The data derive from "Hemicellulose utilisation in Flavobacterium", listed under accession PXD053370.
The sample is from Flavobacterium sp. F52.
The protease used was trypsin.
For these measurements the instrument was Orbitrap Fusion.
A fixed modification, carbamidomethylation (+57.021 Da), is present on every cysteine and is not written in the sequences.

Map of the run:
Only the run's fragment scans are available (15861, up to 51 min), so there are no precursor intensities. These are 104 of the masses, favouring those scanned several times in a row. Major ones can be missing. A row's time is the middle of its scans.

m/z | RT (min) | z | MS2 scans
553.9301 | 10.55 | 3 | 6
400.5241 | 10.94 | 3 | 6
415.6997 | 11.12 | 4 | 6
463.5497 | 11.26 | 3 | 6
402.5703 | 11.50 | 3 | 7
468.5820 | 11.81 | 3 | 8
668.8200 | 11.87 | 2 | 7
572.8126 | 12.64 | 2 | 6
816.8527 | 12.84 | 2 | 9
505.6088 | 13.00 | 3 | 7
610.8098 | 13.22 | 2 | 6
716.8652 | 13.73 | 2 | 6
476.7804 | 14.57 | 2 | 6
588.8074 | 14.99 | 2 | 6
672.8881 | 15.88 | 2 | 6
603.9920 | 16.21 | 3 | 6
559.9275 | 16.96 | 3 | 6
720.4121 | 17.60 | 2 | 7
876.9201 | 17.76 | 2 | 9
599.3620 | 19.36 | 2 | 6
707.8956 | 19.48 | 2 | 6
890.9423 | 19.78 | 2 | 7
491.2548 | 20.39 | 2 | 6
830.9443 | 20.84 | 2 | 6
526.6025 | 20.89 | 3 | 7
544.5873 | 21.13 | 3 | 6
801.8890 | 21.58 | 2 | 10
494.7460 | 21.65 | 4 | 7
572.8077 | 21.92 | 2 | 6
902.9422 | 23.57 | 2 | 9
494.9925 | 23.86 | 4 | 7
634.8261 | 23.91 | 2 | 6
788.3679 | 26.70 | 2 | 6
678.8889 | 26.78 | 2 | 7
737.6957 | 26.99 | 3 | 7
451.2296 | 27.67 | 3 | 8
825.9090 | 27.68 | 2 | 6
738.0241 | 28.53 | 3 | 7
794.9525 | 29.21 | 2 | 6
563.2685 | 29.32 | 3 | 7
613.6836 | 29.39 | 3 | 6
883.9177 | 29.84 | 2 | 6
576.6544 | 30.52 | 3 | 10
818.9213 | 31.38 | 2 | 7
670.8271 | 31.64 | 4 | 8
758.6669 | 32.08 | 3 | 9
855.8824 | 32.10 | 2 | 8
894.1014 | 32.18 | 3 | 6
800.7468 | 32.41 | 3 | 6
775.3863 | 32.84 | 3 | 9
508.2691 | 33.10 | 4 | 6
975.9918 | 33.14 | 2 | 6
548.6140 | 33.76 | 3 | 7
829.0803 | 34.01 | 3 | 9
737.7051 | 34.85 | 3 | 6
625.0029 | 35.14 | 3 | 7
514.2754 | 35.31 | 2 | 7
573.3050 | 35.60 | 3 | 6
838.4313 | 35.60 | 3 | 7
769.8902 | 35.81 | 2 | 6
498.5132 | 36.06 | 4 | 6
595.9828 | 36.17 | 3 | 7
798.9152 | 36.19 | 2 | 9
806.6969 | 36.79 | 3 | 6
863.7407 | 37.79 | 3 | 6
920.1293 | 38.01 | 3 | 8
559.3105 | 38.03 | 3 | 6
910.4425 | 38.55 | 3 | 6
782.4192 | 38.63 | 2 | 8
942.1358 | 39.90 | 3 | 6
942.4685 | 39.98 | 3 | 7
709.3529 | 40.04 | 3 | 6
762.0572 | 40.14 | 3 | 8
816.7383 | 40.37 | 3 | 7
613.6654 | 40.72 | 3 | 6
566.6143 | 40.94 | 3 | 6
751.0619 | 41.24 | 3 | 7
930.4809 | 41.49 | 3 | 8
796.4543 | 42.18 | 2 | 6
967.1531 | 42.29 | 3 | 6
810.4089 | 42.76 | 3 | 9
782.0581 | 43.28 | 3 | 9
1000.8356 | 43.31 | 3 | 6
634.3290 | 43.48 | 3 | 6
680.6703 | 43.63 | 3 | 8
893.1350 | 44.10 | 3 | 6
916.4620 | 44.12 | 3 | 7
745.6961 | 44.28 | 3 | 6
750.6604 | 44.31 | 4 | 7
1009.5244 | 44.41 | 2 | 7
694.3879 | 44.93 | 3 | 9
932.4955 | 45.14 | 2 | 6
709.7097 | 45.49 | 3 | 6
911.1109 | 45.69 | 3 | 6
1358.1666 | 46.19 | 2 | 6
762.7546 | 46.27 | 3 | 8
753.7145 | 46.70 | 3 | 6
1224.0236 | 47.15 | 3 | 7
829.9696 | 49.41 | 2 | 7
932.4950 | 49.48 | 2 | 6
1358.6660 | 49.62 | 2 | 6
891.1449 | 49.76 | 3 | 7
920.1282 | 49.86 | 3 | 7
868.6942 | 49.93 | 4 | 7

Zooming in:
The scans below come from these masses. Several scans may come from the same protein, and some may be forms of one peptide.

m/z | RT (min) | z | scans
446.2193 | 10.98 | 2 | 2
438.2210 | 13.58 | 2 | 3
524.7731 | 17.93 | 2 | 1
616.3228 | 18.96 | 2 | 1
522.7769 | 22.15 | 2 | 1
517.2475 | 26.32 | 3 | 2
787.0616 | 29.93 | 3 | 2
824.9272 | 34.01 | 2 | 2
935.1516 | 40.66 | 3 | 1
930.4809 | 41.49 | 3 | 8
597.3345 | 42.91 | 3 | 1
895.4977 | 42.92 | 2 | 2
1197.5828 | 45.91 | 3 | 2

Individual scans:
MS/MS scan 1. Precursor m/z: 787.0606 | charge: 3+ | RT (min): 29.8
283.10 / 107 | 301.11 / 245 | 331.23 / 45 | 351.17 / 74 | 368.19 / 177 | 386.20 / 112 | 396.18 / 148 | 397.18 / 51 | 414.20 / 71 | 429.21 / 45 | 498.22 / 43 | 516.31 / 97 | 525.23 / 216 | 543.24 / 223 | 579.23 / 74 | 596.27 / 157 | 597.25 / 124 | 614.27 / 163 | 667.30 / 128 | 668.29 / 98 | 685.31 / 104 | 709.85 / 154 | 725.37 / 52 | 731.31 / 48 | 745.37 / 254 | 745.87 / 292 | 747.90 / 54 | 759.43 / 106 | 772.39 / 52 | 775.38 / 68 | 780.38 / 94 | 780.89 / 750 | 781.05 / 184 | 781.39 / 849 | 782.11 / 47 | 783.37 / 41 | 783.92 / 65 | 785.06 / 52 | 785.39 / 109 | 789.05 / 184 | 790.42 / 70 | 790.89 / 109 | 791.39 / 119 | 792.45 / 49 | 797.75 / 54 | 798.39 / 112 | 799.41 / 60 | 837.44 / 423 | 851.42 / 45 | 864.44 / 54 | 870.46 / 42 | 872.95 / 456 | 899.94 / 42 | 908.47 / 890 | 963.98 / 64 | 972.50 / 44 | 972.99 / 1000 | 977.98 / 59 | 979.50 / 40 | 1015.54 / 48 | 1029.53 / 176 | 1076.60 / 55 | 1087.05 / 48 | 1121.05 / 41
Matched peaks: no ion series assigned
Candidate sequences: unidentified
Seems to contain ions of: EGNIEAAIAACDKQQGSVANAIK/3 at m/z 786.73, with 301.11 b3 | 414.20 b4 | 516.31 y5 | 543.24 b5 | 685.31 b7 | 759.43 y8

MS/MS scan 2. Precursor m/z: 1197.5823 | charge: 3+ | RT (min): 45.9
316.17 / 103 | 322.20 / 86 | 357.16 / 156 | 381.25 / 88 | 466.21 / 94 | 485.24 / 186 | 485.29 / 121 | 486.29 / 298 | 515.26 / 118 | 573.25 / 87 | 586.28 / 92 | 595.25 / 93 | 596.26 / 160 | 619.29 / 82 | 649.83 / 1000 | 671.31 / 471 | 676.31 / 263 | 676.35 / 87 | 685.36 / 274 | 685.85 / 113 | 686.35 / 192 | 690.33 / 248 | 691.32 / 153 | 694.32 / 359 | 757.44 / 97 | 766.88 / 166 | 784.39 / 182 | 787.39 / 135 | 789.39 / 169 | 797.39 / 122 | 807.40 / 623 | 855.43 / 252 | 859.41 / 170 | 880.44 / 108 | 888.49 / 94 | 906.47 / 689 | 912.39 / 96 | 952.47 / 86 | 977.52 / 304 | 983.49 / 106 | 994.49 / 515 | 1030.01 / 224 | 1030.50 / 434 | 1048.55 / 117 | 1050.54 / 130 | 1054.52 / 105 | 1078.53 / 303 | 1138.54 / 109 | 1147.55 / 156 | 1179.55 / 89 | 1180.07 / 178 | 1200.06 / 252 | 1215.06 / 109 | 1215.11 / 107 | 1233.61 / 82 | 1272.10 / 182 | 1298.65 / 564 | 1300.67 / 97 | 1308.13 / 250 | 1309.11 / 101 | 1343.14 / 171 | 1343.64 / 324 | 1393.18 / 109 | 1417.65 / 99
Matched peaks: 316.17 int APF | 357.16 int PMQ | 515.26 int PFAGAA | 595.25 b6 | 619.29 int PMQVY | 649.83 y12++ | 671.31 y5 | 676.31 b7-H2O | 676.35 y13-H2O++ | 690.33 int PMQVYA | 694.32 b7 | 766.88 y14++ | 784.39 y6 | 789.39 b8-H2O | 807.40 b8 | 855.43 y7 | 880.44 y16++ | 906.47 b9 | 977.52 b10 | 983.49 y9 | 994.49 y18++ | 1030.01 y19++ | 1030.50 y19++ iso1 | 1048.55 b11 | 1054.52 y10 | 1078.53 y20++ | 1179.55 y22++ | 1215.06 y23++ | 1233.61 b13 | 1272.10 y24++ | 1298.65 y12 | 1343.14 y26++ | 1343.64 y26++ iso1
Candidate sequences:
  GAMAYTVIVAANASDPAPMQVYAPFAGAAIGEYFR	99%
Source protein: ATP synthase subunit alpha (atpA, A0A444W1Z4, Flavobacterium anhuiense)

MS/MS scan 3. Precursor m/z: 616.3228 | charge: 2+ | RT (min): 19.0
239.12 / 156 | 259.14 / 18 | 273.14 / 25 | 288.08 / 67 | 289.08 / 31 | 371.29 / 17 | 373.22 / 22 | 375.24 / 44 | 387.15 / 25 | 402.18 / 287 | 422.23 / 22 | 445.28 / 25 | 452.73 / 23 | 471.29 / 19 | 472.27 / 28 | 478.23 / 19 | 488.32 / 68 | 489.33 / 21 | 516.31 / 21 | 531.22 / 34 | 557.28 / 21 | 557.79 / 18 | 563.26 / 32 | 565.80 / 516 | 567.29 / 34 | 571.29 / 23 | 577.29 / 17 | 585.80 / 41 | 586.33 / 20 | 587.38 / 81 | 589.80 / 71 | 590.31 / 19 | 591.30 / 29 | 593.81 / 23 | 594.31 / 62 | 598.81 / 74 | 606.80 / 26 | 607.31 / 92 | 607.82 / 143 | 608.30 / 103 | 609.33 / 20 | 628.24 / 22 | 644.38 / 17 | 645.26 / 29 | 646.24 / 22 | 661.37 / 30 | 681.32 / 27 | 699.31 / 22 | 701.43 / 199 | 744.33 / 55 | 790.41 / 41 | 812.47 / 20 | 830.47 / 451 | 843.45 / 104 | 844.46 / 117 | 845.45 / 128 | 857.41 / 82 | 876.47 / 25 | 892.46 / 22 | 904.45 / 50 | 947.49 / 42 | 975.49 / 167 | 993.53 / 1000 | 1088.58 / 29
Matched peaks: 239.12 b2 | 259.14 y2-NH3 | 375.24 y3 | 402.18 b3 | 471.29 y4-NH3 | 488.32 y4 | 531.22 b4 | 557.28 y9-NH3++ | 565.80 y9++ | 587.38 y5 | 607.31 precursor-H2O++ | 607.82 precursor-NH3++ | 628.24 b5-NH3 | 645.26 b5 | 701.43 y6 | 744.33 b6 | 830.47 y7 | 857.41 b7 | 993.53 y8
Candidate sequences:
  THYENVLVTR	99%
Source protein: Polyphosphate:nucleotide phosphotransferase, PPK2 family (SAMN02927916_3055, A0ABY0LVV4, Flavobacterium anhuiense)

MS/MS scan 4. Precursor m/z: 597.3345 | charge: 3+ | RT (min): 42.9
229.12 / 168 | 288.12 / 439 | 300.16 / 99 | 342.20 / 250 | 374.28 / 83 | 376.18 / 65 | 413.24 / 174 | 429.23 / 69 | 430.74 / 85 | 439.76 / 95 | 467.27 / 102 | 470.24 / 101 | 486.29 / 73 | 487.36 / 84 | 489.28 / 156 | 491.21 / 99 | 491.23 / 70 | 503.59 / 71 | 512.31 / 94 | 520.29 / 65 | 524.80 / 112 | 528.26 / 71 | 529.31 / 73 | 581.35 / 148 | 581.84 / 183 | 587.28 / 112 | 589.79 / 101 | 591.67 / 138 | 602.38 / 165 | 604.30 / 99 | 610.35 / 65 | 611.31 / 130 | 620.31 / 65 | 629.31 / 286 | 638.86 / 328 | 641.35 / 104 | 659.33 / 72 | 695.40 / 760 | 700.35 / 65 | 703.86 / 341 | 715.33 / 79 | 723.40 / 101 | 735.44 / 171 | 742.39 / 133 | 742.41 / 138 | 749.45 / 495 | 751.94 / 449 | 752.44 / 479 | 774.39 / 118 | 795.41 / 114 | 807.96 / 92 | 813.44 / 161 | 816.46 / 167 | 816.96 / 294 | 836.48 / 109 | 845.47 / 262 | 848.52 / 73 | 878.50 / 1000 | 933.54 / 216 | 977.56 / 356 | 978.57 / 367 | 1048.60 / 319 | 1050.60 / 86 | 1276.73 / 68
Matched peaks: 229.12 int LD | 288.12 b3 | 300.16 int GEI | 342.20 int ILD | 374.28 y3 | 376.18 int VEF | 413.24 int GEIL | 430.74 y7-H2O++ | 439.76 y7++ | 487.36 y4 | 489.28 y8++ | 491.21 int VEFD | 524.80 y9++ | 581.35 y10++ | 591.67 precursor-NH3+++ | 602.38 y5 | 611.31 b6-H2O | 629.31 b6 | 638.86 y11++ | 695.40 y12++ | 742.39 b7 | 749.45 y6 | 751.94 y13++ | 752.44 y13++ iso1 | 795.41 b8-H2O | 807.96 y14-NH3++ | 813.44 b8 | 816.46 y14++ | 816.96 y14++ iso1 | 878.50 y7 | 977.56 y8 | 978.57 y8 iso1 | 1048.60 y9 | 1276.73 y11
Candidate sequences:
  TGEILDLAVEFDIVKK	99%
Source protein: Protein RecA (recA, A0A444W2D8, Flavobacterium anhuiense)

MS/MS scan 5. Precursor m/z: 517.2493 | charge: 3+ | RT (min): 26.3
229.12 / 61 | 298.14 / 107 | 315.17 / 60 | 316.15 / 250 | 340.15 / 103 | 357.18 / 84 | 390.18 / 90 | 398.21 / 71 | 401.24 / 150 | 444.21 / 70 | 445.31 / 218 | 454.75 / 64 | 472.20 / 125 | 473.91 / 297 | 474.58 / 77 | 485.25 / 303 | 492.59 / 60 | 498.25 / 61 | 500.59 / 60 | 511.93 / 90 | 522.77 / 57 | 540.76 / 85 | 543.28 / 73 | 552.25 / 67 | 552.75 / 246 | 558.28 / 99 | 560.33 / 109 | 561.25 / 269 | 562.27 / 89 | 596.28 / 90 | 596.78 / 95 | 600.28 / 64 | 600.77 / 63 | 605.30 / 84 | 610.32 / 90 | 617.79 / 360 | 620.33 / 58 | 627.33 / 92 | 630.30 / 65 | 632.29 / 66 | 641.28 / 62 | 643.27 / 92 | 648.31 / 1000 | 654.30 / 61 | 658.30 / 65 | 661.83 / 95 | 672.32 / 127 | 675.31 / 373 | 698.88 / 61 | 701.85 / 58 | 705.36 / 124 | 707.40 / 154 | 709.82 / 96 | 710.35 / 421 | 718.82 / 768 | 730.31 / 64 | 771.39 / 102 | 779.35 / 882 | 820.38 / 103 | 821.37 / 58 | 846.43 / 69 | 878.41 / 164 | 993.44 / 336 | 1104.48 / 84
Matched peaks: 229.12 int DL | 298.14 b3-H2O | 316.15 b3 | 390.18 y6++ | 398.21 y3 | 444.21 int SDLQ | 472.20 int DLQD | 552.25 y9-H2O++ | 552.75 y9-NH3++ | 561.25 y9++ | 617.79 y10++ | 654.30 b6-H2O | 672.32 b6 | 675.31 y11++ | 709.82 y12-H2O++ | 718.82 y12++ | 771.39 b7 | 779.35 y6 | 878.41 y7 | 993.44 y8 | 1104.48 y9-NH3
Candidate sequences:
  LSDLQDVM(ox)YAHNK	60%
  LSDLQDVMYAH(ox)NK	40%
Source protein: Polyphosphate:nucleotide phosphotransferase, PPK2 family (SAMN02927916_3055, A0ABY0LVV4, Flavobacterium anhuiense)

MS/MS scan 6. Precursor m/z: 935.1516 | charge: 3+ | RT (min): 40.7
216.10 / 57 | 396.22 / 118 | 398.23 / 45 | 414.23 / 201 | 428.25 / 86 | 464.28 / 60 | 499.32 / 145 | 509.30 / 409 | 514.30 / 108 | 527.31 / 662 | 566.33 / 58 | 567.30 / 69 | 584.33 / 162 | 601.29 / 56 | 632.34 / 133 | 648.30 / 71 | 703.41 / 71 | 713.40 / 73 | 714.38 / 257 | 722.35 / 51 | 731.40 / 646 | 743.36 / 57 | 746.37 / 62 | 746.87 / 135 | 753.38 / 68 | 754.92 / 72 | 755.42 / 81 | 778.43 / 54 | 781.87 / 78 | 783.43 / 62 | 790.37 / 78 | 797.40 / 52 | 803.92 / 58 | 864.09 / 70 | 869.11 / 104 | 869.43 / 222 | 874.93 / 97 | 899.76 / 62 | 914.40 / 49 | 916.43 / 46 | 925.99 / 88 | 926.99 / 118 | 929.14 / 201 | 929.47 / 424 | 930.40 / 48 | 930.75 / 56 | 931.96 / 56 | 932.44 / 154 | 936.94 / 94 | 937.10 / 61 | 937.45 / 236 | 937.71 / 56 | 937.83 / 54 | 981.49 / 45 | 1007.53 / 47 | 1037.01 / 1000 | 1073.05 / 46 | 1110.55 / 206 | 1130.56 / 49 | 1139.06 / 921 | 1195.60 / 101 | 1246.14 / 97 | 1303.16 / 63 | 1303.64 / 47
Matched peaks: 396.22 b4-H2O | 414.23 b4 | 428.25 int VNTL | 499.32 a5 | 509.30 b5-H2O | 514.30 y4 | 527.31 b5 | 566.33 b6-H2O | 567.30 b6-NH3 | 584.33 b6 | 648.30 y11++ | 703.41 a7 | 713.40 b7-H2O | 714.38 b7-NH3 | 731.40 b7 | 753.38 y13++ | 754.92 b15++ | 755.42 b15++ iso1 | 781.87 y14++ | 783.43 b16++ | 790.37 y6 | 925.99 b19++ | 929.14 precursor-H2O+++ | 929.47 precursor-NH3+++ | 931.96 y17++ | 1007.53 b20++ | 1037.01 y19++ | 1110.55 y20++ | 1130.56 y21-NH3++ | 1139.06 y21++ | 1195.60 y22++ | 1246.14 y23++ | 1303.16 y24++
Candidate sequences:
  VVNTLGFPIDGKGPIGGDLYEM(ox)PLER	90%
Source protein: ATP synthase subunit alpha (atpA, A0A444W1Z4, Flavobacterium anhuiense)

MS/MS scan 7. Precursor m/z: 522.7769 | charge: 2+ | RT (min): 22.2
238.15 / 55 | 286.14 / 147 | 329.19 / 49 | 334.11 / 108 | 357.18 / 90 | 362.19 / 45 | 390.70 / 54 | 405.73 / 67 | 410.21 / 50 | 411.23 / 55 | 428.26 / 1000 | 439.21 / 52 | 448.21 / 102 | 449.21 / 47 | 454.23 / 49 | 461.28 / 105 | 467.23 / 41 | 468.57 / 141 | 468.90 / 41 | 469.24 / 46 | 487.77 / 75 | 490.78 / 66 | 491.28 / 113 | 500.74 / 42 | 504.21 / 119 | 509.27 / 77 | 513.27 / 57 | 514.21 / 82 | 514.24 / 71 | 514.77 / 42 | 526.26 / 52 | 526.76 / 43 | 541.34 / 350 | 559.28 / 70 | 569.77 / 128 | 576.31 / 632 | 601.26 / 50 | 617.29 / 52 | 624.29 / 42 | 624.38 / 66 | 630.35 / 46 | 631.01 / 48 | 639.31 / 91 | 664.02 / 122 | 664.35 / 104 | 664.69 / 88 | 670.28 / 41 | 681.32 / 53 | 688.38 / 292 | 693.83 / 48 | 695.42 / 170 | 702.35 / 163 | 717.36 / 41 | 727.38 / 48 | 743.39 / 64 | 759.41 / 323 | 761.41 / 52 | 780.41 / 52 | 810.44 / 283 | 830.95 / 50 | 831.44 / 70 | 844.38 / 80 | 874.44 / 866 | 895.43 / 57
Matched peaks: 286.14 b3 | 334.11 int DAM(ox) | 357.18 b4 | 411.23 y4-NH3 | 428.26 y4 | 490.78 precursor-CH4SO++ | 504.21 b5 | 541.34 y5 | 617.29 b6 | 624.38 y6-CH4SO | 688.38 y6 | 695.42 y7-CH4SO | 759.41 y7 | 810.44 y8-CH4SO | 874.44 y8
Candidate sequences:
  AVDAM(ox)IPVGR	99%
Source protein: ATP synthase subunit alpha (atpA, A0A444W1Z4, Flavobacterium anhuiense)

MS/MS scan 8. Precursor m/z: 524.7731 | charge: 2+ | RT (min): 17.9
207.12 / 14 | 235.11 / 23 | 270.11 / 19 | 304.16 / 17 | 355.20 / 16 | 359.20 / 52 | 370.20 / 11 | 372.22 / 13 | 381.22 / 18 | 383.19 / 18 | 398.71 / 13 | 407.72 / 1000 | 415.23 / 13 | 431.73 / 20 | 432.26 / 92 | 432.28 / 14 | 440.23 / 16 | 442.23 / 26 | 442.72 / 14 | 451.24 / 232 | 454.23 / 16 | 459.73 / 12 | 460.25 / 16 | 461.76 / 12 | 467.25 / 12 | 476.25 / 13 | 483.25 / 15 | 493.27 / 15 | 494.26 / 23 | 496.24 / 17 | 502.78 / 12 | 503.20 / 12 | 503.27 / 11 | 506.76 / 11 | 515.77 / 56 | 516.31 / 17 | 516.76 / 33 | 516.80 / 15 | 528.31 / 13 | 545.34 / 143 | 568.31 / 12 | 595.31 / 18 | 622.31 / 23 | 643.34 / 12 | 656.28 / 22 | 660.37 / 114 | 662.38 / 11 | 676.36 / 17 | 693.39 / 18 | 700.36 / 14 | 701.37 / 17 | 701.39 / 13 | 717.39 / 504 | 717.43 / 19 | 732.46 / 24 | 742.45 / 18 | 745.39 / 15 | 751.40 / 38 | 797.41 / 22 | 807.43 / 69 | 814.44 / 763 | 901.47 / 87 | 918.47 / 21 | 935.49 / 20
Matched peaks: 235.11 b2 | 270.11 int PGD | 304.16 y2 | 359.20 y6++ | 383.19 int PGDL | 398.71 y7-H2O++ | 407.72 y7++ | 415.23 y3-NH3 | 432.26 y3 | 442.23 y8-H2O++ | 442.72 y8-NH3++ | 451.24 y8++ | 515.77 precursor-H2O++ | 528.31 y4-NH3 | 545.34 y4 | 643.34 y5-NH3 | 660.37 y5 | 700.36 y6-NH3 | 717.39 y6 | 745.39 b7 | 797.41 y7-NH3 | 814.44 y7 | 901.47 y8
Candidate sequences:
  FSPGDLKER	99%
Source protein: Polyphosphate:nucleotide phosphotransferase, PPK2 family (SAMN02927916_3055, A0ABY0LVV4, Flavobacterium anhuiense)

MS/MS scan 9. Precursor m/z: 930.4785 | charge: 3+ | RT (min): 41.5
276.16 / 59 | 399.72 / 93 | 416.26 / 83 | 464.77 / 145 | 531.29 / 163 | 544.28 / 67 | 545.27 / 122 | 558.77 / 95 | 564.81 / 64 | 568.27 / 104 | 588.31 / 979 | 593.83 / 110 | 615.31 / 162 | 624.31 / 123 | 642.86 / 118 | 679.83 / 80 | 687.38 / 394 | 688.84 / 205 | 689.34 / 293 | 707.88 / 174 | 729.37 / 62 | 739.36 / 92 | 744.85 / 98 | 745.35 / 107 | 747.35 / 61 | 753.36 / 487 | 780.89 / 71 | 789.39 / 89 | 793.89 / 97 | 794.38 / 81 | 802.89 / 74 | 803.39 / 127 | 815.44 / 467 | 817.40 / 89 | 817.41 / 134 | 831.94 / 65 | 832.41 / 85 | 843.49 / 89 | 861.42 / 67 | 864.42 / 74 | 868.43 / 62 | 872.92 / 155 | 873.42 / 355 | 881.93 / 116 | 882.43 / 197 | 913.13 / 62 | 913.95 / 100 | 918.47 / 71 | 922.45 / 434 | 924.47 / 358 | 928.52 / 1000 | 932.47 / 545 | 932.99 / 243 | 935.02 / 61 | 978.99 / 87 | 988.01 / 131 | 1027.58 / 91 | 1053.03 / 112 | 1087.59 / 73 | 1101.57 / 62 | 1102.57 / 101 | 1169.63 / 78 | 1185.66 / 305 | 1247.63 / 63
Matched peaks: 416.26 y4 | 464.77 y9++ | 531.29 y5 | 558.77 b11-H2O++ | 564.81 y11++ | 588.31 y6 | 615.31 b12-H2O++ | 624.31 b12++ | 642.86 y13++ | 679.83 b13-H2O++ | 687.38 y7 | 688.84 b13++ | 744.85 b14-NH3++ | 745.35 b14-NH3++ iso1 | 753.36 b14++ | 793.89 b15-H2O++ | 794.38 b15-NH3++ | 802.89 b15++ | 803.39 b15++ iso1 | 815.44 y8 | 872.92 b17-H2O++ | 873.42 b17-NH3++ | 881.93 b17++ | 882.43 b17++ iso1 | 922.45 b18-H2O++ | 924.47 precursor-H2O+++ | 928.52 y9 | 978.99 b19-H2O++ | 988.01 b19++ | 1027.58 y10 | 1101.57 b21++ | 1185.66 y12 | 1247.63 b12
Candidate sequences:
  KQVEGFESGATLEEVGTVLQVGDGIAR	90%
Source protein: ATP synthase subunit alpha (atpA, A0A444W1Z4, Flavobacterium anhuiense)

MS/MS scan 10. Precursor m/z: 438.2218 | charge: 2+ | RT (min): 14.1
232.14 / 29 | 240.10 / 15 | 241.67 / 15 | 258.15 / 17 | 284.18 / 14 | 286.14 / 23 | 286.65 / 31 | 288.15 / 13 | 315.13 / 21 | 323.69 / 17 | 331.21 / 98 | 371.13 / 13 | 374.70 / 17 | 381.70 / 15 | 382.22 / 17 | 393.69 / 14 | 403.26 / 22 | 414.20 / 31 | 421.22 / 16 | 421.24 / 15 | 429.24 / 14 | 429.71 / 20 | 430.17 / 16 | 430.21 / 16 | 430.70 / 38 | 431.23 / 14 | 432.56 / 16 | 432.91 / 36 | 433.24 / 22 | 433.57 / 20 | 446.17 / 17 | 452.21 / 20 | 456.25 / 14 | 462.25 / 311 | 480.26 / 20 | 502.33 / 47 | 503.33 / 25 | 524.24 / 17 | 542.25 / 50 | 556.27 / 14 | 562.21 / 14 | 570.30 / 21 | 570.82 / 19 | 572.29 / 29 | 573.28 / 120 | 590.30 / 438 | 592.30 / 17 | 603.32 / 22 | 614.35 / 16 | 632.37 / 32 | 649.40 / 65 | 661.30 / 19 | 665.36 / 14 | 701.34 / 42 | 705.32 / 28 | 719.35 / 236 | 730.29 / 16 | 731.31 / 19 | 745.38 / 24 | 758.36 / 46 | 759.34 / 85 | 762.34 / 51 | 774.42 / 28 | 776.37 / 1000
Matched peaks: 232.14 y2 | 258.15 a3 | 286.14 b3 | 315.13 int GEQ | 331.21 y3 | 414.20 b4 | 429.71 precursor-NH3++ | 446.17 int GEQM | 462.25 y4 | 573.28 y5-NH3 | 590.30 y5 | 701.34 b7 | 719.35 y6 | 758.36 y7-H2O | 759.34 y7-NH3 | 776.37 y7
Candidate sequences:
  VGEQMVGR	99%
Source protein: ATP synthase subunit alpha (atpA, A0A444W1Z4, Flavobacterium anhuiense)

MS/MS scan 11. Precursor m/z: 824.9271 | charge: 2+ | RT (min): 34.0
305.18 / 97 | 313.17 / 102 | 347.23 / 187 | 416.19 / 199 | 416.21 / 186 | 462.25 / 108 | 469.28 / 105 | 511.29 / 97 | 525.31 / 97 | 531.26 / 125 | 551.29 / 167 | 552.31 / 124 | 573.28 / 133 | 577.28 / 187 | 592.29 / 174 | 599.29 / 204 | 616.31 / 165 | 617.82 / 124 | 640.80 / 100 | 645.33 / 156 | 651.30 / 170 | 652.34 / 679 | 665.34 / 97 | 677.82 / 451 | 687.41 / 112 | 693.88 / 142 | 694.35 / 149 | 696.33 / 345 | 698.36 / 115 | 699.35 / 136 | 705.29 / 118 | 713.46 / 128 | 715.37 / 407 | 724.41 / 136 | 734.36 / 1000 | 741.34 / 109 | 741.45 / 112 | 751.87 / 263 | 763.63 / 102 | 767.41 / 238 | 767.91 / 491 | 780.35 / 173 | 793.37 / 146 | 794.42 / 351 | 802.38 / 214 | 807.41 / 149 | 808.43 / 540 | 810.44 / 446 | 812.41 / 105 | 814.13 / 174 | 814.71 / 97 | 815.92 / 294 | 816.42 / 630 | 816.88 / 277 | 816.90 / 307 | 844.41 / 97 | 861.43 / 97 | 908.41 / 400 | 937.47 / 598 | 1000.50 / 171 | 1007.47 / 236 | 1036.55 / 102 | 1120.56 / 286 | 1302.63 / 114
Matched peaks: 347.23 y3 | 416.19 b4 | 462.25 y4 | 577.28 y5 | 699.35 b13-H2O++ | 751.87 b14++ | 767.41 y14++ | 810.44 b8 | 815.92 precursor-H2O++ | 816.42 precursor-NH3++ | 1302.63 b12
Candidate sequences:
  DSGRPALIVYDDLSK	99%
Source protein: ATP synthase subunit alpha (atpA, A0A444W1Z4, Flavobacterium anhuiense)

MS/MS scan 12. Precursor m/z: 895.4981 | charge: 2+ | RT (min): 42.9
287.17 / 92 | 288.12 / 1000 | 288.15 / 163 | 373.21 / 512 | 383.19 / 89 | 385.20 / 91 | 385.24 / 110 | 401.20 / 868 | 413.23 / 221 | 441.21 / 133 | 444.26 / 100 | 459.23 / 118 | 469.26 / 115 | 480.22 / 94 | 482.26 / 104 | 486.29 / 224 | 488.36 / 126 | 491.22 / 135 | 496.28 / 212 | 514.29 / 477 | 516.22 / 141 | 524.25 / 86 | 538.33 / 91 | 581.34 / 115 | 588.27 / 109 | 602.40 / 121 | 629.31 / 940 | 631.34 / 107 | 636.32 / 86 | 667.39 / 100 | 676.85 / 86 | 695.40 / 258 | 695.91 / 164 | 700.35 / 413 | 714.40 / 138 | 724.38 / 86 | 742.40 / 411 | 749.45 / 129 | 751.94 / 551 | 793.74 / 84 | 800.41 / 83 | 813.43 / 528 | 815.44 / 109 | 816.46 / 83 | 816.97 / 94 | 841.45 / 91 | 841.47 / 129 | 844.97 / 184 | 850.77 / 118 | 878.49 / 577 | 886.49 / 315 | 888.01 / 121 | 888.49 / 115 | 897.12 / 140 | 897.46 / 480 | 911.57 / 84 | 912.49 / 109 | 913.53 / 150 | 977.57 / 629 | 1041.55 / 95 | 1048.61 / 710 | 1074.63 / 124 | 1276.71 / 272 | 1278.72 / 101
The same neutral mass as scan 4, at another charge and at about the same time. Recurring here: that scan's y7, y8, y9, y10++, y11, y12++, y13++ and y14++.
Matched peaks: 288.12 b3 | 373.21 a4 | 383.19 b4-H2O | 401.20 b4 | 486.29 a5 | 491.22 int VEFD | 496.28 b5-H2O | 514.29 b5 | 581.34 y10++ | 629.31 b6 | 695.40 y12++ | 714.40 a7 | 724.38 b7-H2O | 742.40 b7 | 749.45 y6 | 751.94 y13++ | 813.43 b8 | 816.46 y14++ | 816.97 y14++ iso1 | 844.97 y15++ | 878.49 y7 | 886.49 precursor-H2O++ | 912.49 b9 | 977.57 y8 | 1041.55 b10 | 1048.61 y9 | 1276.71 y11
Candidate sequences:
  TGEILDLAVEFDIVKK	99%
Source protein: Protein RecA (recA, A0A444W2D8, Flavobacterium anhuiense)

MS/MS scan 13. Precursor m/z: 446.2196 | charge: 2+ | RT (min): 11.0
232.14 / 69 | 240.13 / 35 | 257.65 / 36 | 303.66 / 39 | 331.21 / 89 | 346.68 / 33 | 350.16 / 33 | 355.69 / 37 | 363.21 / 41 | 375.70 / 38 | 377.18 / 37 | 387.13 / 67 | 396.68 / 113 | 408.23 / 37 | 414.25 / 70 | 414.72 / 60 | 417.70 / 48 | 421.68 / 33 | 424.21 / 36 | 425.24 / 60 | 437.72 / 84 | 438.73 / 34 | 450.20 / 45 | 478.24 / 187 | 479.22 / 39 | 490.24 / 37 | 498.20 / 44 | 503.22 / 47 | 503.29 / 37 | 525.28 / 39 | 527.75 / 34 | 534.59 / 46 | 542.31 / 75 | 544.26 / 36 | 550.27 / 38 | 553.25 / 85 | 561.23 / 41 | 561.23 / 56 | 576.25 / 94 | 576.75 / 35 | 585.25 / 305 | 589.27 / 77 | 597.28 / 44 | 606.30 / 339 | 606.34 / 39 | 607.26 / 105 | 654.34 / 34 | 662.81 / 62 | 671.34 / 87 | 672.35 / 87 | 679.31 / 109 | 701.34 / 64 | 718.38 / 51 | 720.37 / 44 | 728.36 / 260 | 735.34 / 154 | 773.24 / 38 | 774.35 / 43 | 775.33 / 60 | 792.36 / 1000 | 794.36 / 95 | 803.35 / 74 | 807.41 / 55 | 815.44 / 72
Relative to scan 10, this peptide measures about 16.00 Da heavier. Recurring here: scan 10's y2 and y3. Moved by the same mass: scan 10's y4 to 478.24, y5 to 606.30, y6 to 735.34, y7 to 792.36.
Matched peaks: 232.14 y2 | 303.66 y5++ | 331.21 y3 | 396.68 y7++ | 414.25 y4-CH4SO | 437.72 precursor-NH3++ | 478.24 y4 | 542.31 y5-CH4SO | 561.23 b5 | 589.27 y5-NH3 | 606.30 y5 | 671.34 y6-CH4SO | 728.36 y7-CH4SO | 735.34 y6 | 774.35 y7-H2O | 775.33 y7-NH3 | 792.36 y7
Candidate sequences:
  VGEQM(ox)VGR	99%
Source protein: ATP synthase subunit alpha (atpA, A0A444W1Z4, Flavobacterium anhuiense)

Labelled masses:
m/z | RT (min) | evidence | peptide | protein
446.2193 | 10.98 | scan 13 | VGEQM(ox)VGR | atpA
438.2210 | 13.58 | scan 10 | VGEQMVGR | atpA
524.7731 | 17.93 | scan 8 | FSPGDLKER | Polyphosphate:nucleotide phosphotransferase, PPK2 family (A0ABY0LVV4)
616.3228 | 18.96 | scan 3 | THYENVLVTR | Polyphosphate:nucleotide phosphotransferase, PPK2 family (A0ABY0LVV4)
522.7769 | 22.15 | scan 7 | AVDAM(ox)IPVGR | atpA
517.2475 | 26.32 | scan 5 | LSDLQDVM(ox)YAHNK (site uncertain) | Polyphosphate:nucleotide phosphotransferase, PPK2 family (A0ABY0LVV4)
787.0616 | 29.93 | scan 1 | not assigned | -
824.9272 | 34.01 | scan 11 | DSGRPALIVYDDLSK | atpA
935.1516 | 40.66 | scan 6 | VVNTLGFPIDGKGPIGGDLYEM(ox)PLER | atpA
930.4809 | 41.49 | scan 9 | KQVEGFESGATLEEVGTVLQVGDGIAR | atpA
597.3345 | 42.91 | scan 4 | TGEILDLAVEFDIVKK | recA
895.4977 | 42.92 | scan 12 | TGEILDLAVEFDIVKK | recA
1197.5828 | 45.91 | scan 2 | GAMAYTVIVAANASDPAPMQVYAPFAGAAIGEYFR | atpA

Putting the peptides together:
- Scans 2, 6, 7, 9, 10, 11 and 13: 6 peptides of ATP synthase subunit alpha (atpA, A0A444W1Z4, Flavobacterium anhuiense). These scans cover residues 15-41, 100-133, 154-163 and 223-272 of its 525 residues.
- Scans 3, 5 and 8: 3 peptides of Polyphosphate:nucleotide phosphotransferase, PPK2 family (SAMN02927916_3055, A0ABY0LVV4, Flavobacterium anhuiense). These scans cover residues 44-56, 124-133 and 208-216 of its 292 residues.